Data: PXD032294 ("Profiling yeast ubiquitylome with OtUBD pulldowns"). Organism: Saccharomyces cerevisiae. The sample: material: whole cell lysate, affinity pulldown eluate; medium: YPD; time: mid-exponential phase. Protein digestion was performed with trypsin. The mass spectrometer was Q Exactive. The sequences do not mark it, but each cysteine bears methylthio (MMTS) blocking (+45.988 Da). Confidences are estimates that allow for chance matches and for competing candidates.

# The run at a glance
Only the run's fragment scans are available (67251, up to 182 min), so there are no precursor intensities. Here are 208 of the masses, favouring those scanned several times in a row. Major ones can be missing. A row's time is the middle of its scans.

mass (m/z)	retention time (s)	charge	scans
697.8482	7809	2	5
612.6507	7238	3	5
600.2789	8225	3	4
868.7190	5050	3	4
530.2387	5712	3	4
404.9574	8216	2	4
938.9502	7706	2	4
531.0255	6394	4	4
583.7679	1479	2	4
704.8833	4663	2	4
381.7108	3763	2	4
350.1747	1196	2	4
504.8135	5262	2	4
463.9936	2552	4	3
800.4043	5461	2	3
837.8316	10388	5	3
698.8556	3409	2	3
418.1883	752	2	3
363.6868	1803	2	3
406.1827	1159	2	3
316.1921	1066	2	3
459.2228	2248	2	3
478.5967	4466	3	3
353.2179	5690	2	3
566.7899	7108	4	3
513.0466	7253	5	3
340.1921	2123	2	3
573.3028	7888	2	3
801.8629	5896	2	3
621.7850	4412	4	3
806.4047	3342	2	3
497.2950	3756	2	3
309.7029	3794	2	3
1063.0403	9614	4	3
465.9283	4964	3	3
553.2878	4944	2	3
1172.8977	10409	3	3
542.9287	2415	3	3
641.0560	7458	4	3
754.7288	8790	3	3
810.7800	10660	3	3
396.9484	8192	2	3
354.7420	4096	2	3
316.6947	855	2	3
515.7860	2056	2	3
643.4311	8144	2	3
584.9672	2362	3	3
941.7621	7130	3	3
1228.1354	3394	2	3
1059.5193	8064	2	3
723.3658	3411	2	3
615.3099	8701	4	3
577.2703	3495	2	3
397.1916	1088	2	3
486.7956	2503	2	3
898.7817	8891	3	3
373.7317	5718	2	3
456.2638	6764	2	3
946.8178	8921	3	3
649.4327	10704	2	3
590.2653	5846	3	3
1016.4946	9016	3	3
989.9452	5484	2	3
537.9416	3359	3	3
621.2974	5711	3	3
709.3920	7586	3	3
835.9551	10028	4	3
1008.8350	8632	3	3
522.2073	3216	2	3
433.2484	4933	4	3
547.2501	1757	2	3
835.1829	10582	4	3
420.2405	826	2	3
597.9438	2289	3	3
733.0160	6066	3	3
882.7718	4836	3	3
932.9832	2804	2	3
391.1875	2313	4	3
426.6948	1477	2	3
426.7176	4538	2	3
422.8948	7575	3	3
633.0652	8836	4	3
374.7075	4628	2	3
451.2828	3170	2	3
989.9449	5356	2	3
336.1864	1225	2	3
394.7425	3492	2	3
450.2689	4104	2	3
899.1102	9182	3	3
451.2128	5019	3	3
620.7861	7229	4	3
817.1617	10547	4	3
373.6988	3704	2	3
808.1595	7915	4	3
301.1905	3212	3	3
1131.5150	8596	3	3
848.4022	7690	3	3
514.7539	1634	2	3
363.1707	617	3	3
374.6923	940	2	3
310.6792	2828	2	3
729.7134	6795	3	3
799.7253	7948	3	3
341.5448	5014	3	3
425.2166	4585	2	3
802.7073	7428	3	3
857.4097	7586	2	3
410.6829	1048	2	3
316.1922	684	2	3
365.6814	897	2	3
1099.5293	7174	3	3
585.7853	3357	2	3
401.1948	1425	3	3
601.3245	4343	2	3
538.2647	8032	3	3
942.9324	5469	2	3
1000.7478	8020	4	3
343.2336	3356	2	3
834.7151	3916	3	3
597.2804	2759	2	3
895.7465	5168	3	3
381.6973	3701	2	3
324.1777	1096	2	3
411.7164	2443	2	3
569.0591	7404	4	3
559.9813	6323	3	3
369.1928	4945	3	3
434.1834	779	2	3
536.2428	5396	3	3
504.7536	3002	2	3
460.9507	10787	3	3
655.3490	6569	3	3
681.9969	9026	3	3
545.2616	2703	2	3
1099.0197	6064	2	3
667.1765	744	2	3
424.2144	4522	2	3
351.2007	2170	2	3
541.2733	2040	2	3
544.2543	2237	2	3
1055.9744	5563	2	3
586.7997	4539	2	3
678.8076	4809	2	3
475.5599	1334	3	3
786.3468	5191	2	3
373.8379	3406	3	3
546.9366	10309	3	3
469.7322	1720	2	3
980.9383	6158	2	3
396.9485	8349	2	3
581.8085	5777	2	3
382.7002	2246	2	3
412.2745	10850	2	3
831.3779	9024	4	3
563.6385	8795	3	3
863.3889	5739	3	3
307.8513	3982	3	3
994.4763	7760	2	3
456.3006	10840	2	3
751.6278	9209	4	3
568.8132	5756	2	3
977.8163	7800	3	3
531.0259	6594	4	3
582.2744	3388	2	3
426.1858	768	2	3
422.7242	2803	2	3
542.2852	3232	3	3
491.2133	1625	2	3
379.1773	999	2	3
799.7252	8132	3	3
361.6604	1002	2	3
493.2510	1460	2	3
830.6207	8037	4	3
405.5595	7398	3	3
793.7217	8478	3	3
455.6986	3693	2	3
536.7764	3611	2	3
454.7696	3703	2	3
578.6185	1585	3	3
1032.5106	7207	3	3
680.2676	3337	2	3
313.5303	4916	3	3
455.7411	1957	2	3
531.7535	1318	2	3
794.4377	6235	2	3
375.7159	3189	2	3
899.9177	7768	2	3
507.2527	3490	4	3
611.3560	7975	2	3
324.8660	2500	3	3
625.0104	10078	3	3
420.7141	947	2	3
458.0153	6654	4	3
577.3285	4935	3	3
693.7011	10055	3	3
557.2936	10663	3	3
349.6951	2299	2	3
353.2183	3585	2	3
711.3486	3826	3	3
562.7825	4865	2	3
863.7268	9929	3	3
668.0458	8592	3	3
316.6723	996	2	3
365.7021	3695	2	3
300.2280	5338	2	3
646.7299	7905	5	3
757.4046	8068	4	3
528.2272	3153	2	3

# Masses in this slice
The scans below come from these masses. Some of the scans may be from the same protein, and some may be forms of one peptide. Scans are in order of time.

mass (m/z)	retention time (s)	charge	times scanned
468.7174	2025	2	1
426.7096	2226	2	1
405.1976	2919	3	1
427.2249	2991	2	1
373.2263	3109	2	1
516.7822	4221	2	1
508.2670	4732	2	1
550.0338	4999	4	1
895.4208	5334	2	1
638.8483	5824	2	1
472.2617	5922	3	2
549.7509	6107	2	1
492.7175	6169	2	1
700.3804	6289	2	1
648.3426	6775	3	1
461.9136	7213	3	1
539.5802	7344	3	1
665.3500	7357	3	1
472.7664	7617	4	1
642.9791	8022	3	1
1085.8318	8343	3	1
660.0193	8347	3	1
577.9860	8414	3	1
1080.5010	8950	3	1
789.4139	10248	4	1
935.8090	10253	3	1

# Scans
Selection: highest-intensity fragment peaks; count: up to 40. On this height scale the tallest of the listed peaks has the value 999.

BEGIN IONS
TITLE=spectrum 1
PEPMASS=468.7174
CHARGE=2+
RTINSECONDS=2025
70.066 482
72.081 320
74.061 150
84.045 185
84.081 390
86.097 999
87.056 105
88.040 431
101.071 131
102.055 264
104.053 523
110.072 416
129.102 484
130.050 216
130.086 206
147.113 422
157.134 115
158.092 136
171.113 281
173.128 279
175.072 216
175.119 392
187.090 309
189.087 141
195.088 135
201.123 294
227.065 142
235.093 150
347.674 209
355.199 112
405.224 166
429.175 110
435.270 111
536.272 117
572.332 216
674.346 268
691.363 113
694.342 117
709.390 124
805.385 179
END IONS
Likeliest peptide: MMDNQAVK
Confidence in the match: 90%
Other possibilities: none
Marked peaks:
m/z 72.081: imm(V)
m/z 84.045: imm(Q-NH3)
m/z 84.081: imm(K-NH3)
m/z 87.056: imm(N)
m/z 88.040: imm(D)
m/z 101.071: imm(Q)
m/z 104.053: imm(M)
m/z 129.102: y1-H2O+
m/z 130.086: y1-NH3+
m/z 147.113: y1+
m/z 235.093: a2+
m/z 429.175: internal-DNQA
m/z 674.346: y6+
m/z 805.385: y7+

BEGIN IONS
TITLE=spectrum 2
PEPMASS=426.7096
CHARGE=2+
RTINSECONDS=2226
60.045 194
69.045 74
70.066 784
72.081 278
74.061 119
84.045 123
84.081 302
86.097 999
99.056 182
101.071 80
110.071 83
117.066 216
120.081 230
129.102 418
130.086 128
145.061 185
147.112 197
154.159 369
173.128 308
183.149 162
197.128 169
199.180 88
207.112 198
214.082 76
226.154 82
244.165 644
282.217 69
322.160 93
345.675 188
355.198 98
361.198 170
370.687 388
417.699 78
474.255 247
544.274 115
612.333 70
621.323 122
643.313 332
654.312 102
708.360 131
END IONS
Likeliest peptide: GSSFTEPK
Confidence in the match: 99%
Other possibilities: none
Marked peaks:
m/z 60.045: imm(S)
m/z 70.066: imm(P)
m/z 74.061: imm(T)
m/z 84.045: imm(E-H2O)
m/z 84.081: imm(K-NH3)
m/z 117.066: a2+
m/z 120.081: imm(F)
m/z 129.102: y1-H2O+
m/z 130.086: y1-NH3+
m/z 145.061: b2+
m/z 147.112: y1+
m/z 214.082: b3-H2O+
m/z 226.154: y2-H2O+
m/z 244.165: y2+
m/z 345.675: y6-H2O++
m/z 355.198: y3-H2O+
m/z 417.699: precursor-H2O++
m/z 474.255: y4+
m/z 621.323: y5+
m/z 708.360: y6+

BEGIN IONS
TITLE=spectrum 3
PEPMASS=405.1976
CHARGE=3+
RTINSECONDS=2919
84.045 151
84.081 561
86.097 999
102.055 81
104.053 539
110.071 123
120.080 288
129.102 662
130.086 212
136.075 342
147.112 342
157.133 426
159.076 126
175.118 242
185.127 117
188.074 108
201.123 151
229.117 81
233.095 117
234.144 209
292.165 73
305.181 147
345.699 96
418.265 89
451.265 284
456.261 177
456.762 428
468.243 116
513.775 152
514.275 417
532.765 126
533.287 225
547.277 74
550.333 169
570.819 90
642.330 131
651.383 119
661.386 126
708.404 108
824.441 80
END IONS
Likeliest peptide: MEEYKDLASK
Confidence in the match: 99%
Other possibilities: none
Marked peaks:
m/z 84.045: imm(E-H2O)
m/z 84.081: imm(K-NH3)
m/z 86.097: imm(L/I)
m/z 102.055: imm(E)
m/z 104.053: imm(M)
m/z 129.102: y1-H2O+
m/z 130.086: y1-NH3+
m/z 136.075: imm(Y)
m/z 147.112: y1+
m/z 157.133: internal-LA-CO
m/z 159.076: internal-AS
m/z 185.127: internal-LA
m/z 201.123: y4-NH3++
m/z 229.117: internal-DL
m/z 233.095: a2+
m/z 234.144: y2+
m/z 292.165: internal-YK
m/z 305.181: y3+
m/z 418.265: y4+
m/z 468.243: y8-H2O++
m/z 532.765: y9-H2O++
m/z 533.287: y5+
m/z 661.386: y6+
m/z 824.441: y7+

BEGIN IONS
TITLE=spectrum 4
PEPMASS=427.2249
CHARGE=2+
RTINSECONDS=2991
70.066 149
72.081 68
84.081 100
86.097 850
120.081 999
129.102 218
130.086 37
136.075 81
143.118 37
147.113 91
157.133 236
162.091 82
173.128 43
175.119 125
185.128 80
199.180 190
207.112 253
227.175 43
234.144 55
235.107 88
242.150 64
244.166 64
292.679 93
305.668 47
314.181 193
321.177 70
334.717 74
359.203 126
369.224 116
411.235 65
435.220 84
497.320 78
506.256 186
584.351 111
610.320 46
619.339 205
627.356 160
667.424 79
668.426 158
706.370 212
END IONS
Likeliest peptide: FSLANSSK
Confidence in the match: 99%
Other possibilities: none
Marked peaks:
m/z 84.081: imm(K-NH3)
m/z 86.097: imm(L/I)
m/z 120.081: imm(F)
m/z 129.102: y1-H2O+
m/z 130.086: y1-NH3+
m/z 147.113: y1+
m/z 207.112: a2+
m/z 234.144: y2+
m/z 235.107: b2+
m/z 321.177: y3+
m/z 435.220: y4+
m/z 506.256: y5+
m/z 619.339: y6+
m/z 706.370: y7+
Looks chimeric with: AIGIKPPR [z=2] - y1+ 175.119, b2+ 185.128, b3+ 242.150, y3+ 369.224, y4+ 497.320, y6+ 667.424

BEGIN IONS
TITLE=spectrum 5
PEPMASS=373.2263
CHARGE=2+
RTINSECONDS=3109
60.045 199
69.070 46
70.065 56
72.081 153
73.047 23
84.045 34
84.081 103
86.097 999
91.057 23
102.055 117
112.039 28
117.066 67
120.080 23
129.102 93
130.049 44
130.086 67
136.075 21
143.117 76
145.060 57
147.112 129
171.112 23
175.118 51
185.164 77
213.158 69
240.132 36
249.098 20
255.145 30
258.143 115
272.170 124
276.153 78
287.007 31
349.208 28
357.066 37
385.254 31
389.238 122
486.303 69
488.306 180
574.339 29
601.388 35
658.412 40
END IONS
Likeliest peptide: SGIVLEK
Confidence in the match: 99%
Other possibilities: none
Marked peaks:
m/z 60.045: a1+
m/z 72.081: imm(V)
m/z 84.045: imm(E-H2O)
m/z 84.081: imm(K-NH3)
m/z 86.097: imm(L/I)
m/z 102.055: imm(E)
m/z 117.066: a2+
m/z 129.102: y1-H2O+
m/z 130.086: y1-NH3+
m/z 143.117: internal-GI-CO
m/z 145.060: b2+
m/z 147.112: y1+
m/z 171.112: internal-GI
m/z 185.164: internal-IV-CO
m/z 213.158: internal-IV
m/z 240.132: b3-H2O+
m/z 258.143: b3+
m/z 276.153: y2+
m/z 389.238: y3+
m/z 488.306: y4+
m/z 601.388: y5+
m/z 658.412: y6+

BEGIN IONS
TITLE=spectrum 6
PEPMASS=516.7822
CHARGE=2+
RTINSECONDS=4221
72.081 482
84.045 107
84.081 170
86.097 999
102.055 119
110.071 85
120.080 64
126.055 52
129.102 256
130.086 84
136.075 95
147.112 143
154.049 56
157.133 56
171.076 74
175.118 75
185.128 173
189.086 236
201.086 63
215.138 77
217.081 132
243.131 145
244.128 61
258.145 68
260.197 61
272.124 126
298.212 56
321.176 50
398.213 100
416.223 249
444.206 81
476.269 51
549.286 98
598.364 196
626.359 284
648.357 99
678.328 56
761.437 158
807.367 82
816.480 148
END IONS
Likeliest peptide: DGVLVEVSSK
Confidence in the match: 99%
Other possibilities: none
Marked peaks:
m/z 72.081: imm(V)
m/z 84.045: imm(E-H2O)
m/z 84.081: imm(K-NH3)
m/z 86.097: imm(L/I)
m/z 102.055: imm(E)
m/z 129.102: y1-H2O+
m/z 130.086: y1-NH3+
m/z 147.112: y1+
m/z 244.128: a3+
m/z 272.124: b3+
m/z 321.176: y3+
m/z 549.286: y5+
m/z 648.357: y6+
m/z 761.437: y7+

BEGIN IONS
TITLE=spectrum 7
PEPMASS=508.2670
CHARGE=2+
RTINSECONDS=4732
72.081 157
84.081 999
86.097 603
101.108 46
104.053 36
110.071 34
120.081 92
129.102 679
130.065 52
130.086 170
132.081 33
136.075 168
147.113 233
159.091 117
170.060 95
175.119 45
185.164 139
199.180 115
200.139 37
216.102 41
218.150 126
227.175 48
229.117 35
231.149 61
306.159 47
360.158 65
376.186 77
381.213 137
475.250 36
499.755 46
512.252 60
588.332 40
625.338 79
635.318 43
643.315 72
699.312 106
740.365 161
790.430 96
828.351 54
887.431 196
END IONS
Likeliest peptide: KFDLMYAK
Confidence in the match: 99%
Other possibilities: none
Marked peaks:
m/z 84.081: imm(K-NH3)
m/z 86.097: imm(L/I)
m/z 101.108: a1+
m/z 104.053: imm(M)
m/z 120.081: imm(F)
m/z 129.102: y1-H2O+
m/z 130.086: y1-NH3+
m/z 136.075: imm(Y)
m/z 147.113: y1+
m/z 200.139: y2-H2O+
m/z 218.150: y2+
m/z 229.117: internal-DL
m/z 360.158: internal-DLM
m/z 376.186: internal-FDL
m/z 381.213: y3+
m/z 499.755: precursor-NH3++
m/z 512.252: y4+
m/z 625.338: y5+
m/z 635.318: b5+
m/z 740.365: y6+
m/z 887.431: y7+

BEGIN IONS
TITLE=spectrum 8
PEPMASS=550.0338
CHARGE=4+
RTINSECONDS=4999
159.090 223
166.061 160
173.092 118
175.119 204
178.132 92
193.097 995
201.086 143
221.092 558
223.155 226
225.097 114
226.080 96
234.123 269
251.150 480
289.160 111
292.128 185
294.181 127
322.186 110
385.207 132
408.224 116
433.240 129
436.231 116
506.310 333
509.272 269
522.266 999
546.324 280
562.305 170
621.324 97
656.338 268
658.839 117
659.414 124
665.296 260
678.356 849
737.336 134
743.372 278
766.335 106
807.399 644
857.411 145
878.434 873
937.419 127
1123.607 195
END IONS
Likeliest peptide: LHGEWNLSHPETHIINTAK
Confidence in the match: 90%
Other possibilities: none
Marked peaks:
m/z 159.090: imm(W)
m/z 223.155: a2+
m/z 251.150: b2+
m/z 433.240: y4+
m/z 546.324: y5+
m/z 562.305: y10++
m/z 659.414: y6+
m/z 737.336: b6+
m/z 1123.607: y10+

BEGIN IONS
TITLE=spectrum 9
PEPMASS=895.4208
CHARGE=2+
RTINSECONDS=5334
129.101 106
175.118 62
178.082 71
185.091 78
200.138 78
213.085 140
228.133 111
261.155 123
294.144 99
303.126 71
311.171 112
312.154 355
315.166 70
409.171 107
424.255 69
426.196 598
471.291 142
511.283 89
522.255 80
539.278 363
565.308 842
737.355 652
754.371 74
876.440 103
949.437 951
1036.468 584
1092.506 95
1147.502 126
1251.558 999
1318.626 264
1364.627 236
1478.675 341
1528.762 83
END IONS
Likeliest peptide: DPVNLSQSPDGN(deam)GGLYR
Confidence in the match: 98%
Other possibilities: none
Marked peaks:
m/z 175.118: y1+
m/z 185.091: a2+
m/z 200.138: internal-NL-CO
m/z 213.085: b2+
m/z 228.133: internal-NL
m/z 294.144: b3-H2O+
m/z 303.126: internal-SQS
m/z 311.171: internal-PVN
m/z 312.154: b3+
m/z 315.166: internal-NLS
m/z 409.171: b4-NH3+
m/z 424.255: internal-PVNL
m/z 426.196: b4+
m/z 511.283: a5+
m/z 522.255: b5-NH3+
m/z 539.278: b5+
m/z 565.308: y5+
m/z 737.355: y7+
m/z 754.371: b7+
m/z 949.437: y9+
m/z 1036.468: y10+
m/z 1092.506: b11-H2O+
m/z 1147.502: y11-NH3+
m/z 1251.558: y12+
m/z 1364.627: y13+
m/z 1478.675: y14+

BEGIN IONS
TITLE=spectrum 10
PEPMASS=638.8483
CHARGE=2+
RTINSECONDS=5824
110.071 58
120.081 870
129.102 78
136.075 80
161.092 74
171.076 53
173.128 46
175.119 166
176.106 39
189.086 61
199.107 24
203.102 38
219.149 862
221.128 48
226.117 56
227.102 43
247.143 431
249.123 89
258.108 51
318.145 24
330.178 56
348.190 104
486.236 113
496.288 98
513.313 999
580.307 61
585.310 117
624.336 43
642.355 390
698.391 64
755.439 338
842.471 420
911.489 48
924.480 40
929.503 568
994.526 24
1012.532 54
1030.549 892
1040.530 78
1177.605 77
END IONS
Likeliest peptide: VFTSSLEPQLR
Confidence in the match: 99%
Other possibilities: none
Marked peaks:
m/z 120.081: imm(F)
m/z 161.092: internal-TS-CO
m/z 171.076: internal-TS-H2O
m/z 175.119: y1+
m/z 189.086: internal-TS
m/z 199.107: internal-EP-CO
m/z 219.149: a2+
m/z 221.128: internal-FT-CO
m/z 226.117: internal-PQ
m/z 227.102: internal-EP
m/z 247.143: b2+
m/z 249.123: internal-FT
m/z 330.178: b3-H2O+
m/z 348.190: b3+
m/z 496.288: y4-NH3+
m/z 513.313: y4+
m/z 580.307: y10-H2O++
m/z 642.355: y5+
m/z 755.439: y6+
m/z 842.471: y7+
m/z 911.489: y8-H2O+
m/z 929.503: y8+
m/z 1012.532: y9-H2O+
m/z 1030.549: y9+

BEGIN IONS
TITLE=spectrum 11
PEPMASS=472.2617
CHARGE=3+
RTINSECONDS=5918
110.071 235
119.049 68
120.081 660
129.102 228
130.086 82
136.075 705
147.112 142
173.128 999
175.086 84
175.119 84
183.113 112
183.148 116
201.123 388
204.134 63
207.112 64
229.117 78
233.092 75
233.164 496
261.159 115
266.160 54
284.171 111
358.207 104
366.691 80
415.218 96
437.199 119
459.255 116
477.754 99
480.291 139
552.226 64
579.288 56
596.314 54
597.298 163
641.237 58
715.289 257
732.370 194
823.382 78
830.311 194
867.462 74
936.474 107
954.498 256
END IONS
Likeliest peptide: SLFISSALHTPNK
Confidence in the match: 99%
Other possibilities: none
Marked peaks:
m/z 110.071: imm(H)
m/z 120.081: imm(F)
m/z 129.102: y1-H2O+
m/z 130.086: y1-NH3+
m/z 147.112: y1+
m/z 173.128: a2+
m/z 183.113: b2-H2O+
m/z 201.123: b2+
m/z 261.159: y2+
m/z 358.207: y3+
m/z 459.255: y4+
m/z 477.754: y9++
m/z 579.288: y5-NH3+
m/z 596.314: y5+
m/z 867.462: y8+
m/z 954.498: y9+
Looks chimeric with: LDYDCLR [z=2] - y1+ 175.119, b2+ 229.117, y3+ 437.199, y4+ 552.226, y5+ 715.289, y6+ 830.311

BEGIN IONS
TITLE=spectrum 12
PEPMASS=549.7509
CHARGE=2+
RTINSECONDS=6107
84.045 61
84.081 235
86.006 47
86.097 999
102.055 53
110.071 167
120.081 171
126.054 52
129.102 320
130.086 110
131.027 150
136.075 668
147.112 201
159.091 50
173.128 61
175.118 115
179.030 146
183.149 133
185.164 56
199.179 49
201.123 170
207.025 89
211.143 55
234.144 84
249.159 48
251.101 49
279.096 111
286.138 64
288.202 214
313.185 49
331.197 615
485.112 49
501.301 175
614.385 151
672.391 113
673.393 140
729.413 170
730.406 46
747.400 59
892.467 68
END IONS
Likeliest peptide: GCYDIGLPSK
Confidence in the match: 99%
Other possibilities: none
Marked peaks:
m/z 84.081: imm(K-NH3)
m/z 86.097: imm(L/I)
m/z 129.102: y1-H2O+
m/z 130.086: y1-NH3+
m/z 136.075: imm(Y)
m/z 147.112: y1+
m/z 179.030: a2+
m/z 183.149: internal-LP-CO
m/z 207.025: b2+
m/z 211.143: internal-LP
m/z 234.144: y2+
m/z 251.101: internal-YD-CO
m/z 279.096: internal-YD
m/z 286.138: internal-DIG
m/z 313.185: y3-H2O+
m/z 331.197: y3+
m/z 485.112: b4+
m/z 501.301: y5+
m/z 614.385: y6+
m/z 729.413: y7+
m/z 892.467: y8+

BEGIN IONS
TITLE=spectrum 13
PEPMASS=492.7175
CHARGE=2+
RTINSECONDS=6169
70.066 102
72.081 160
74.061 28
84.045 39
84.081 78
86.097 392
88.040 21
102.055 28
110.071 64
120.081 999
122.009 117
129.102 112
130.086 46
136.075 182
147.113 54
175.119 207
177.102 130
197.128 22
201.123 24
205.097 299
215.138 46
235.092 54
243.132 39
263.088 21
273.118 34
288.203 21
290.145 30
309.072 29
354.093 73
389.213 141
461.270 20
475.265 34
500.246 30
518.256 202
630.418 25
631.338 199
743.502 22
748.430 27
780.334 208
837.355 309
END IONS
Likeliest peptide: FGCLEVDR
Confidence in the match: 99%
Other possibilities: none
Marked peaks:
m/z 72.081: imm(V)
m/z 84.045: imm(E-H2O)
m/z 86.097: imm(L/I)
m/z 88.040: imm(D)
m/z 102.055: imm(E)
m/z 120.081: imm(F)
m/z 175.119: y1+
m/z 177.102: a2+
m/z 205.097: b2+
m/z 215.138: internal-LE-CO
m/z 235.092: internal-CL-CO
m/z 243.132: internal-LE
m/z 263.088: internal-CL
m/z 273.118: y2-NH3+
m/z 290.145: y2+
m/z 354.093: b3+
m/z 389.213: y3+
m/z 500.246: y4-H2O+
m/z 518.256: y4+
m/z 631.338: y5+
m/z 780.334: y6+
m/z 837.355: y7+

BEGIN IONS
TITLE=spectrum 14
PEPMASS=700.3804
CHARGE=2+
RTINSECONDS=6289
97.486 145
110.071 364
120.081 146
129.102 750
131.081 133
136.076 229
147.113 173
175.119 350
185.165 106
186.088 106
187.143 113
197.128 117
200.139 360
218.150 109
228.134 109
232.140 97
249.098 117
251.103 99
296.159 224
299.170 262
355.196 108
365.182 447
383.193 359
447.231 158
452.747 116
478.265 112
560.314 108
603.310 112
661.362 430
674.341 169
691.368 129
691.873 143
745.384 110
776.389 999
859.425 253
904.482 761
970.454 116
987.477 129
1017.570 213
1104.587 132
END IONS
Likeliest peptide: (pyro)-QIASLKDTLNSAR
Confidence in the match: 99%
Other possibilities: none
Marked peaks:
m/z 175.119: y1+
m/z 197.128: a2+
m/z 200.139: internal-LN-CO
m/z 228.134: internal-LN
m/z 296.159: b3+
m/z 355.196: a4+
m/z 365.182: b4-H2O+
m/z 383.193: b4+
m/z 447.231: y4+
m/z 452.747: y8++
m/z 478.265: b5-H2O+
m/z 560.314: y5+
m/z 661.362: y6+
m/z 691.873: precursor-NH3++
m/z 776.389: y7+
m/z 904.482: y8+
m/z 1017.570: y9+

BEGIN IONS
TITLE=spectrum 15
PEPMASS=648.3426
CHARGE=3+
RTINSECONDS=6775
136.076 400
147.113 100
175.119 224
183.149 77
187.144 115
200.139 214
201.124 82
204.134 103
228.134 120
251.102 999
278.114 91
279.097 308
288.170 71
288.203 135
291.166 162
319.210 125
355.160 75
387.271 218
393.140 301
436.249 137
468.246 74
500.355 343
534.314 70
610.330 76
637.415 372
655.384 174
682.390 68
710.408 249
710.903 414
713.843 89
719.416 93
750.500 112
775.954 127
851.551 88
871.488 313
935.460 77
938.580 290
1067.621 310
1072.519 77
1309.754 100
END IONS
Likeliest peptide: NGPYKDLFHPEQLISGK
Confidence in the match: 90%
Other possibilities: none
Marked peaks:
m/z 136.076: imm(Y)
m/z 147.113: y1+
m/z 204.134: y2+
m/z 291.166: y3+
m/z 436.249: y8++
m/z 713.843: b12++
m/z 871.488: y8+
m/z 935.460: b8+
m/z 1072.519: b9+

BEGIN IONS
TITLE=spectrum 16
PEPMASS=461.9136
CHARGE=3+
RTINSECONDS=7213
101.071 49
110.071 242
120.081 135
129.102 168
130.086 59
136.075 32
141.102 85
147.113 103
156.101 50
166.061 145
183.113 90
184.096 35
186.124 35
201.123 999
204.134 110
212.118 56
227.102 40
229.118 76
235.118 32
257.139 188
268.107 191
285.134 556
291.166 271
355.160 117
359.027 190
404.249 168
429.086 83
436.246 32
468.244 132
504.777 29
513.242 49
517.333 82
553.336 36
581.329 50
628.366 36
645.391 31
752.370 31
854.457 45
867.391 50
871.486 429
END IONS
Relative to scan 15, this peptide measures about 559.29 Da lighter. The peaks in common include scan 15's y1+, y2+, y3+, y8+ and y8++. Moved by the same mass: that scan's b9+ to 513.242 (b4+ here).
Likeliest peptide: DLFHPEQLISGK
Confidence in the match: 99%
Other possibilities: none
Marked peaks:
m/z 101.071: imm(Q)
m/z 110.071: imm(H)
m/z 120.081: imm(F)
m/z 129.102: y1-H2O+
m/z 130.086: y1-NH3+
m/z 147.113: y1+
m/z 186.124: y2-H2O+
m/z 201.123: a2+
m/z 204.134: y2+
m/z 227.102: internal-PE
m/z 229.118: b2+
m/z 235.118: internal-HP
m/z 257.139: internal-FH-CO
m/z 285.134: internal-FH
m/z 291.166: y3+
m/z 355.160: internal-PEQ
m/z 404.249: y4+
m/z 436.246: y8++
m/z 468.244: internal-PEQL
m/z 504.777: y9++
m/z 513.242: b4+
m/z 517.333: y5+
m/z 581.329: internal-PEQLI
m/z 628.366: y6-NH3+
m/z 645.391: y6+
m/z 854.457: y8-NH3+
m/z 867.391: b7+
m/z 871.486: y8+

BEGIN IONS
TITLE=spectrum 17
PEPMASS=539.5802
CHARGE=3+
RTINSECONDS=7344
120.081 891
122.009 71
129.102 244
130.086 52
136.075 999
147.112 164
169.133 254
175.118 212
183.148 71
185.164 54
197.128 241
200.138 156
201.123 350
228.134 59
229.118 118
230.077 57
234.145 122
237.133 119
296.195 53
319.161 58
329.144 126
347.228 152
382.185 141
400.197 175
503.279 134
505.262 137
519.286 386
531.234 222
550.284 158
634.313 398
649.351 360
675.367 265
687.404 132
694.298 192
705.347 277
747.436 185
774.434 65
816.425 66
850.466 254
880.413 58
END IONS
Likeliest peptide: HVYMYCVDNVLSK
Confidence in the match: 99%
Other possibilities: none
Marked peaks:
m/z 129.102: y1-H2O+
m/z 130.086: y1-NH3+
m/z 136.075: imm(Y)
m/z 147.112: y1+
m/z 234.145: y2+
m/z 237.133: b2+
m/z 329.144: internal-VDN
m/z 347.228: y3+
m/z 382.185: b3-H2O+
m/z 400.197: b3+
m/z 531.234: b4+
m/z 675.367: y6+
m/z 694.298: b5+
m/z 774.434: y7+

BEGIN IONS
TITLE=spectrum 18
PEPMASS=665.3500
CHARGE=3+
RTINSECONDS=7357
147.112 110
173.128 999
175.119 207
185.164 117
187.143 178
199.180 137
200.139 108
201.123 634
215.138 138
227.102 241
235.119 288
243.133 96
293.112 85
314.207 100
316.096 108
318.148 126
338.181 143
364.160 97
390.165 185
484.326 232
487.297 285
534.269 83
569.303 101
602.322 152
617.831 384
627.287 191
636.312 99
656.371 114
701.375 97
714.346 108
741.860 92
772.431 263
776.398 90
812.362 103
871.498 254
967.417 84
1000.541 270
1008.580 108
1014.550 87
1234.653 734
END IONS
Likeliest peptide: SLLEM(ox)GIPHEVAVDALQR
Confidence in the match: 99%
Other possibilities: none
Marked peaks:
m/z 173.128: a2+
m/z 175.119: y1+
m/z 201.123: b2+
m/z 215.138: internal-LE-CO
m/z 235.119: internal-PH
m/z 243.133: internal-LE
m/z 314.207: b3+
m/z 318.148: internal-M(ox)GI
m/z 364.160: internal-PHE
m/z 487.297: y4+
m/z 534.269: internal-PHEVA
m/z 569.303: y10++
m/z 602.322: y5+
m/z 617.831: y11++
m/z 772.431: y7+
m/z 776.398: y14++
m/z 871.498: y8+
m/z 1000.541: y9+
m/z 1234.653: y11+

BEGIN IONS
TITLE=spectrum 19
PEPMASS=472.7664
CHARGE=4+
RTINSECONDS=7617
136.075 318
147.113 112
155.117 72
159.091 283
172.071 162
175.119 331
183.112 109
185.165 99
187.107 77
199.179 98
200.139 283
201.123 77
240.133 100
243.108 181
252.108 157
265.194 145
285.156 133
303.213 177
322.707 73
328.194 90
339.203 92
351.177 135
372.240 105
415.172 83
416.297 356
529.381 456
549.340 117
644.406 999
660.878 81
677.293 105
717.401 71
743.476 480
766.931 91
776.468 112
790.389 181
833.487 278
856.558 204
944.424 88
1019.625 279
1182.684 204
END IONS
Likeliest peptide: AGNIVNHYYLVDLLKR
Confidence in the match: 99%
Other possibilities: none
Marked peaks:
m/z 136.075: imm(Y)
m/z 172.071: internal-GN
m/z 175.119: y1+
m/z 200.139: y3-NH3++
m/z 243.108: b3+
m/z 252.108: internal-NH
m/z 265.194: y4++
m/z 285.156: internal-GNI
m/z 303.213: y2+
m/z 322.707: y5++
m/z 351.177: internal-VNH
m/z 372.240: y6++
m/z 415.172: internal-NHY
m/z 416.297: y3+
m/z 529.381: y4+
m/z 644.406: y5+
m/z 717.401: y11++
m/z 743.476: y6+
m/z 766.931: y12++
m/z 856.558: y7+
m/z 1019.625: y8+
m/z 1182.684: y9+

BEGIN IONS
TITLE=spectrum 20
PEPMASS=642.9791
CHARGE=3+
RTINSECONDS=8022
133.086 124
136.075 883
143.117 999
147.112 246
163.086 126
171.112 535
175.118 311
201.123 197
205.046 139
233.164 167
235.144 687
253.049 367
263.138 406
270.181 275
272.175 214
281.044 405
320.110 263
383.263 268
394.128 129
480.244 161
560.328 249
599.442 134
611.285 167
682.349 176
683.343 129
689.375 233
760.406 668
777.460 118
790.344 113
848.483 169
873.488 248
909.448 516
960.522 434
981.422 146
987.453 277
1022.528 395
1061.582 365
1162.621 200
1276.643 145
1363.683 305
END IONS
Likeliest peptide: AVCMLSNTTSIAEAWKR
Confidence in the match: 99%
Other possibilities: none
Marked peaks:
m/z 143.117: a2+
m/z 171.112: b2+
m/z 175.118: y1+
m/z 201.123: internal-LS
m/z 253.049: internal-CM-CO
m/z 281.044: internal-CM
m/z 320.110: b3+
m/z 394.128: internal-CML
m/z 560.328: y4+
m/z 682.349: y12++
m/z 689.375: y5+
m/z 760.406: y6+
m/z 873.488: y7+
m/z 960.522: y8+
m/z 1061.582: y9+
m/z 1162.621: y10+
m/z 1276.643: y11+
m/z 1363.683: y12+

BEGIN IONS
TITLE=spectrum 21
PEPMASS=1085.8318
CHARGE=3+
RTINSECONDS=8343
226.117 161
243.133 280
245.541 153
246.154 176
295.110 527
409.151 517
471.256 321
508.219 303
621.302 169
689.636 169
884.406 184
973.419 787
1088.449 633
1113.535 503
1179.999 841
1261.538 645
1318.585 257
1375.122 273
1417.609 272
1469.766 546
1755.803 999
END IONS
Likeliest peptide: M(ox)FNVLLYPEEEEEEEDVIRGGEQEEAR
Confidence in the match: 90%
Other possibilities: none
Marked peaks:
m/z 246.154: y2+
m/z 295.110: b2+
m/z 409.151: b3+
m/z 508.219: b4+
m/z 621.302: b5+
m/z 1179.999: y20++
m/z 1261.538: y21++

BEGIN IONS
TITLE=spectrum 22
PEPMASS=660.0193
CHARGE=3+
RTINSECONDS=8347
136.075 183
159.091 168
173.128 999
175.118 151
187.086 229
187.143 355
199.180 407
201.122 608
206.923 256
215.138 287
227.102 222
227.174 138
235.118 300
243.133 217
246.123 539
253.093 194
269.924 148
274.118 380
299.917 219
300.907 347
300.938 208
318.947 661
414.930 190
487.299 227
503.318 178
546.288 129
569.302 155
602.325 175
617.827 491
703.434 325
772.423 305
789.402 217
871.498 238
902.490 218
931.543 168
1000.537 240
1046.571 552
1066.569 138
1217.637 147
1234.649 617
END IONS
Compared with scan 18, this peptide measures about 15.99 Da lighter. Shared peaks include scan 18's y4+, y5+, y7+, y8+, y9+, y10++, y11+ and y11++.
Likeliest peptide: SLLEMGIPHEVAVDALQR
Confidence in the match: 99%
Other possibilities: none
Marked peaks:
m/z 173.128: a2+
m/z 175.118: y1+
m/z 201.122: b2+
m/z 487.299: y4+
m/z 569.302: y10++
m/z 602.325: y5+
m/z 617.827: y11++
m/z 772.423: y7+
m/z 871.498: y8+
m/z 1000.537: y9+
m/z 1217.637: y11-NH3+
m/z 1234.649: y11+

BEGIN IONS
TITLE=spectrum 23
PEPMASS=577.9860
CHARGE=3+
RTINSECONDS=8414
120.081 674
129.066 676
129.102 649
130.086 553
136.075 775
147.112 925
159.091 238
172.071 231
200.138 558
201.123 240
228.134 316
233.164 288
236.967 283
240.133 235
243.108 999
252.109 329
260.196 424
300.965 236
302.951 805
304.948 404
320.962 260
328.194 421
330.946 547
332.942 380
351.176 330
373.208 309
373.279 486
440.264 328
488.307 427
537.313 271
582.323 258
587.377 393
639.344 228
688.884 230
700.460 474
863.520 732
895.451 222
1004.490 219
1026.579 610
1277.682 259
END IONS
Against scan 19, the neutral mass is about 156.10 Da lighter. Shared peaks include that scan's b3+. Moved by the same mass: scan 19's y2+ to 147.112 (y1+ here), y3+ to 260.196 (y2+ here), y4+ to 373.279 (y3+ here), y5+ to 488.307 (y4+ here), y6+ to 587.377 (y5+ here).
Likeliest peptide: AGNIVNHYYLVDLLK
Confidence in the match: 99%
Other possibilities: none
Marked peaks:
m/z 129.066: b2+
m/z 129.102: y1-H2O+
m/z 130.086: y1-NH3+
m/z 136.075: imm(Y)
m/z 147.112: y1+
m/z 172.071: internal-GN
m/z 200.138: internal-NI-CO
m/z 228.134: internal-NI
m/z 243.108: b3+
m/z 252.109: internal-NH
m/z 260.196: y2+
m/z 351.176: internal-VNH
m/z 373.279: y3+
m/z 488.307: y4+
m/z 582.323: y9++
m/z 587.377: y5+
m/z 639.344: y10++
m/z 688.884: y11++
m/z 700.460: y6+
m/z 863.520: y7+
m/z 1026.579: y8+
m/z 1277.682: y10+

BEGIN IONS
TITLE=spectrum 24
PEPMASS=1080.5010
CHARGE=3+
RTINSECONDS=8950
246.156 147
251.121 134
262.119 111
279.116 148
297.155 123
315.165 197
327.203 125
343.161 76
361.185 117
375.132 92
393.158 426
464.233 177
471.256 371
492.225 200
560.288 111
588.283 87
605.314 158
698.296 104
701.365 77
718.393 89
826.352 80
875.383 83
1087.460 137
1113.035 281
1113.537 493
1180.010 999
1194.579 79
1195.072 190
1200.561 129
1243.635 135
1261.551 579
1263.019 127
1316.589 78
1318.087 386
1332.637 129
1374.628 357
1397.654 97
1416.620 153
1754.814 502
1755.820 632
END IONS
Compared with scan 21, the neutral mass is about 15.99 Da lighter. Shared peaks include scan 21's y2+, y20++ and y21++. Moved by the same mass: that scan's b2+ to 279.116, b3+ to 393.158, b4+ to 492.225, b5+ to 605.314.
Likeliest peptide: MFNVLLYPEEEEEEEDVIRGGEQEEAR
Confidence in the match: 90%
Other possibilities: none
Marked peaks:
m/z 246.156: y2+
m/z 251.121: a2+
m/z 262.119: internal-FN
m/z 279.116: b2+
m/z 327.203: internal-NVL
m/z 361.185: internal-FNV
m/z 393.158: b3+
m/z 464.233: a4+
m/z 492.225: b4+
m/z 588.283: b5-NH3+
m/z 605.314: b5+
m/z 701.365: b6-NH3+
m/z 718.393: b6+
m/z 875.383: y8+
m/z 1180.010: y20++
m/z 1243.635: y11+
m/z 1261.551: y21++
m/z 1318.087: y22++
m/z 1374.628: y23++

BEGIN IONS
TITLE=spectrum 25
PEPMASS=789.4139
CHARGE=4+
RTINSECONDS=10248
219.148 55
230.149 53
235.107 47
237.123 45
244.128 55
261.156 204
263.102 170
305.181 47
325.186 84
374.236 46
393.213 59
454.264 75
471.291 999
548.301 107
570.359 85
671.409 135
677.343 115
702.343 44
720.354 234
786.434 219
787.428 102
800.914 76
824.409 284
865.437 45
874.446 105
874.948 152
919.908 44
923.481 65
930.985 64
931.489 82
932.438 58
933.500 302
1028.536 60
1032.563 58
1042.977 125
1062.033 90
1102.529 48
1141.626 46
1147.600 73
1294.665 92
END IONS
Likeliest peptide: YTKPTEPN(deam)GIKLEQFIFDVFDTVPLNK
Confidence in the match: 95%
Other possibilities: none
Marked peaks:
m/z 230.149: internal-TK
m/z 235.107: internal-FD-CO
m/z 237.123: a2+
m/z 244.128: y2-NH3+
m/z 261.156: y2+
m/z 263.102: internal-FD
m/z 325.186: internal-PLN
m/z 374.236: y3+
m/z 393.213: b3+
m/z 454.264: y4-NH3+
m/z 471.291: y4+
m/z 570.359: y5+
m/z 671.409: y6+
m/z 702.343: b6-H2O+
m/z 720.354: b6+
m/z 786.434: y7+
m/z 800.914: b14++
m/z 865.437: b15-H2O++
m/z 874.446: b15++
m/z 874.948: b15++ iso1
m/z 930.985: b16++
m/z 931.489: b16++ iso1
m/z 932.438: b8+
m/z 933.500: y8+
m/z 1032.563: y9+
m/z 1062.033: b18++
m/z 1102.529: b10+
m/z 1147.600: y10+
m/z 1294.665: y11+

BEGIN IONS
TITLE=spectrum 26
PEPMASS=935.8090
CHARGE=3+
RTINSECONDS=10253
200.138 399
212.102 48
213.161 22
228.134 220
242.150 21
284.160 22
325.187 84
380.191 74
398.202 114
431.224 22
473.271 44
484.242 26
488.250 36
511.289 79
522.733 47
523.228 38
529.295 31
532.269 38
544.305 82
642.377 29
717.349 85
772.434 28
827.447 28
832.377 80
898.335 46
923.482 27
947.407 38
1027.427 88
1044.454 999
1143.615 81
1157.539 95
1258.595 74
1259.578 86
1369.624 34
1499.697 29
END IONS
Likeliest peptide: NISTILESTLAYLQTIPDDANNEAAK
Confidence in the match: 90%
Other possibilities: none
Marked peaks:
m/z 200.138: a2+
m/z 228.134: b2+
m/z 242.150: internal-LQ
m/z 398.202: b4-H2O+
m/z 511.289: b5-H2O+
m/z 522.733: y10++
m/z 529.295: b5+
m/z 532.269: y5+
m/z 642.377: b6+
m/z 717.349: y7+
m/z 832.377: y8+
m/z 947.407: y9+
m/z 1027.427: y10-NH3+
m/z 1044.454: y10+
m/z 1143.615: b11+
m/z 1157.539: y11+
m/z 1258.595: y12+
m/z 1369.624: y13-NH3+

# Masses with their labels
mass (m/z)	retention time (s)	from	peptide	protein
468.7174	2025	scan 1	MMDNQAVK	RUP1
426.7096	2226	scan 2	GSSFTEPK	RUP1
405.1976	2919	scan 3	MEEYKDLASK	RUP1
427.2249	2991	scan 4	FSLANSSK	QRI1
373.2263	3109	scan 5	SGIVLEK	QRI1
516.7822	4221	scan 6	DGVLVEVSSK	QRI1
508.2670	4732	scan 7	KFDLMYAK	TUB1 (or a close relative)
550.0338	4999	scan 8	LHGEWNLSHPETHIINTAK	RUP1
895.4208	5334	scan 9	DPVNLSQSPDGN(deam)GGLYR	QRI1
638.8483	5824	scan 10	VFTSSLEPQLR	RUP1
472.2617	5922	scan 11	SLFISSALHTPNK	RUP1
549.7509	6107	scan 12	GCYDIGLPSK	QRI1
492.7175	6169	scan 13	FGCLEVDR	QRI1
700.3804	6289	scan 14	(pyro)-QIASLKDTLNSAR	RUP1
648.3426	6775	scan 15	NGPYKDLFHPEQLISGK	TUB1
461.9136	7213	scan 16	DLFHPEQLISGK	TUB1
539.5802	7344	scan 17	HVYMYCVDNVLSK	QRI1
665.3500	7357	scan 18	SLLEM(ox)GIPHEVAVDALQR	RUP1
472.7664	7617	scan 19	AGNIVNHYYLVDLLKR	QRI1
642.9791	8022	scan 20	AVCMLSNTTSIAEAWKR	TUB1
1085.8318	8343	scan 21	M(ox)FNVLLYPEEEEEEEDVIRGGEQEEAR	RUP1
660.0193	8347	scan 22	SLLEMGIPHEVAVDALQR	RUP1
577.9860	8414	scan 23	AGNIVNHYYLVDLLK	QRI1
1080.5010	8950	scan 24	MFNVLLYPEEEEEEEDVIRGGEQEEAR	RUP1
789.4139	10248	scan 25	YTKPTEPN(deam)GIKLEQFIFDVFDTVPLNK	QRI1
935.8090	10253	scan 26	NISTILESTLAYLQTIPDDANNEAAK	RUP1

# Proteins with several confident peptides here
- Scans 1, 2, 3, 8, 10, 11, 14, 18, 21, 22, 24 and 26: 10 peptides of UBA domain-containing protein RUP1 (RUP1, Q12242). These scans cover residues 1-26, 198-205, 261-271, 308-320, 346-372, 458-496 and 500-528 of its 671 residues.
- Scans 4, 5, 6, 9, 12, 13, 17, 19, 23 and 25: 10 peptides of UDP-N-acetylglucosamine pyrophosphorylase (QRI1, P43123). These scans cover residues 57-64, 124-133, 211-227, 245-257, 324-339, 367-401, 443-452 and 471-477 of its 477 residues.
- Scans 7, 15, 16 and 20: 4 peptides of Tubulin alpha-1 chain (TUB1, P09733). These scans cover residues 81-97, 375-391 and 395-402 of its 447 residues. 1 of the peptides could also come from a close relative.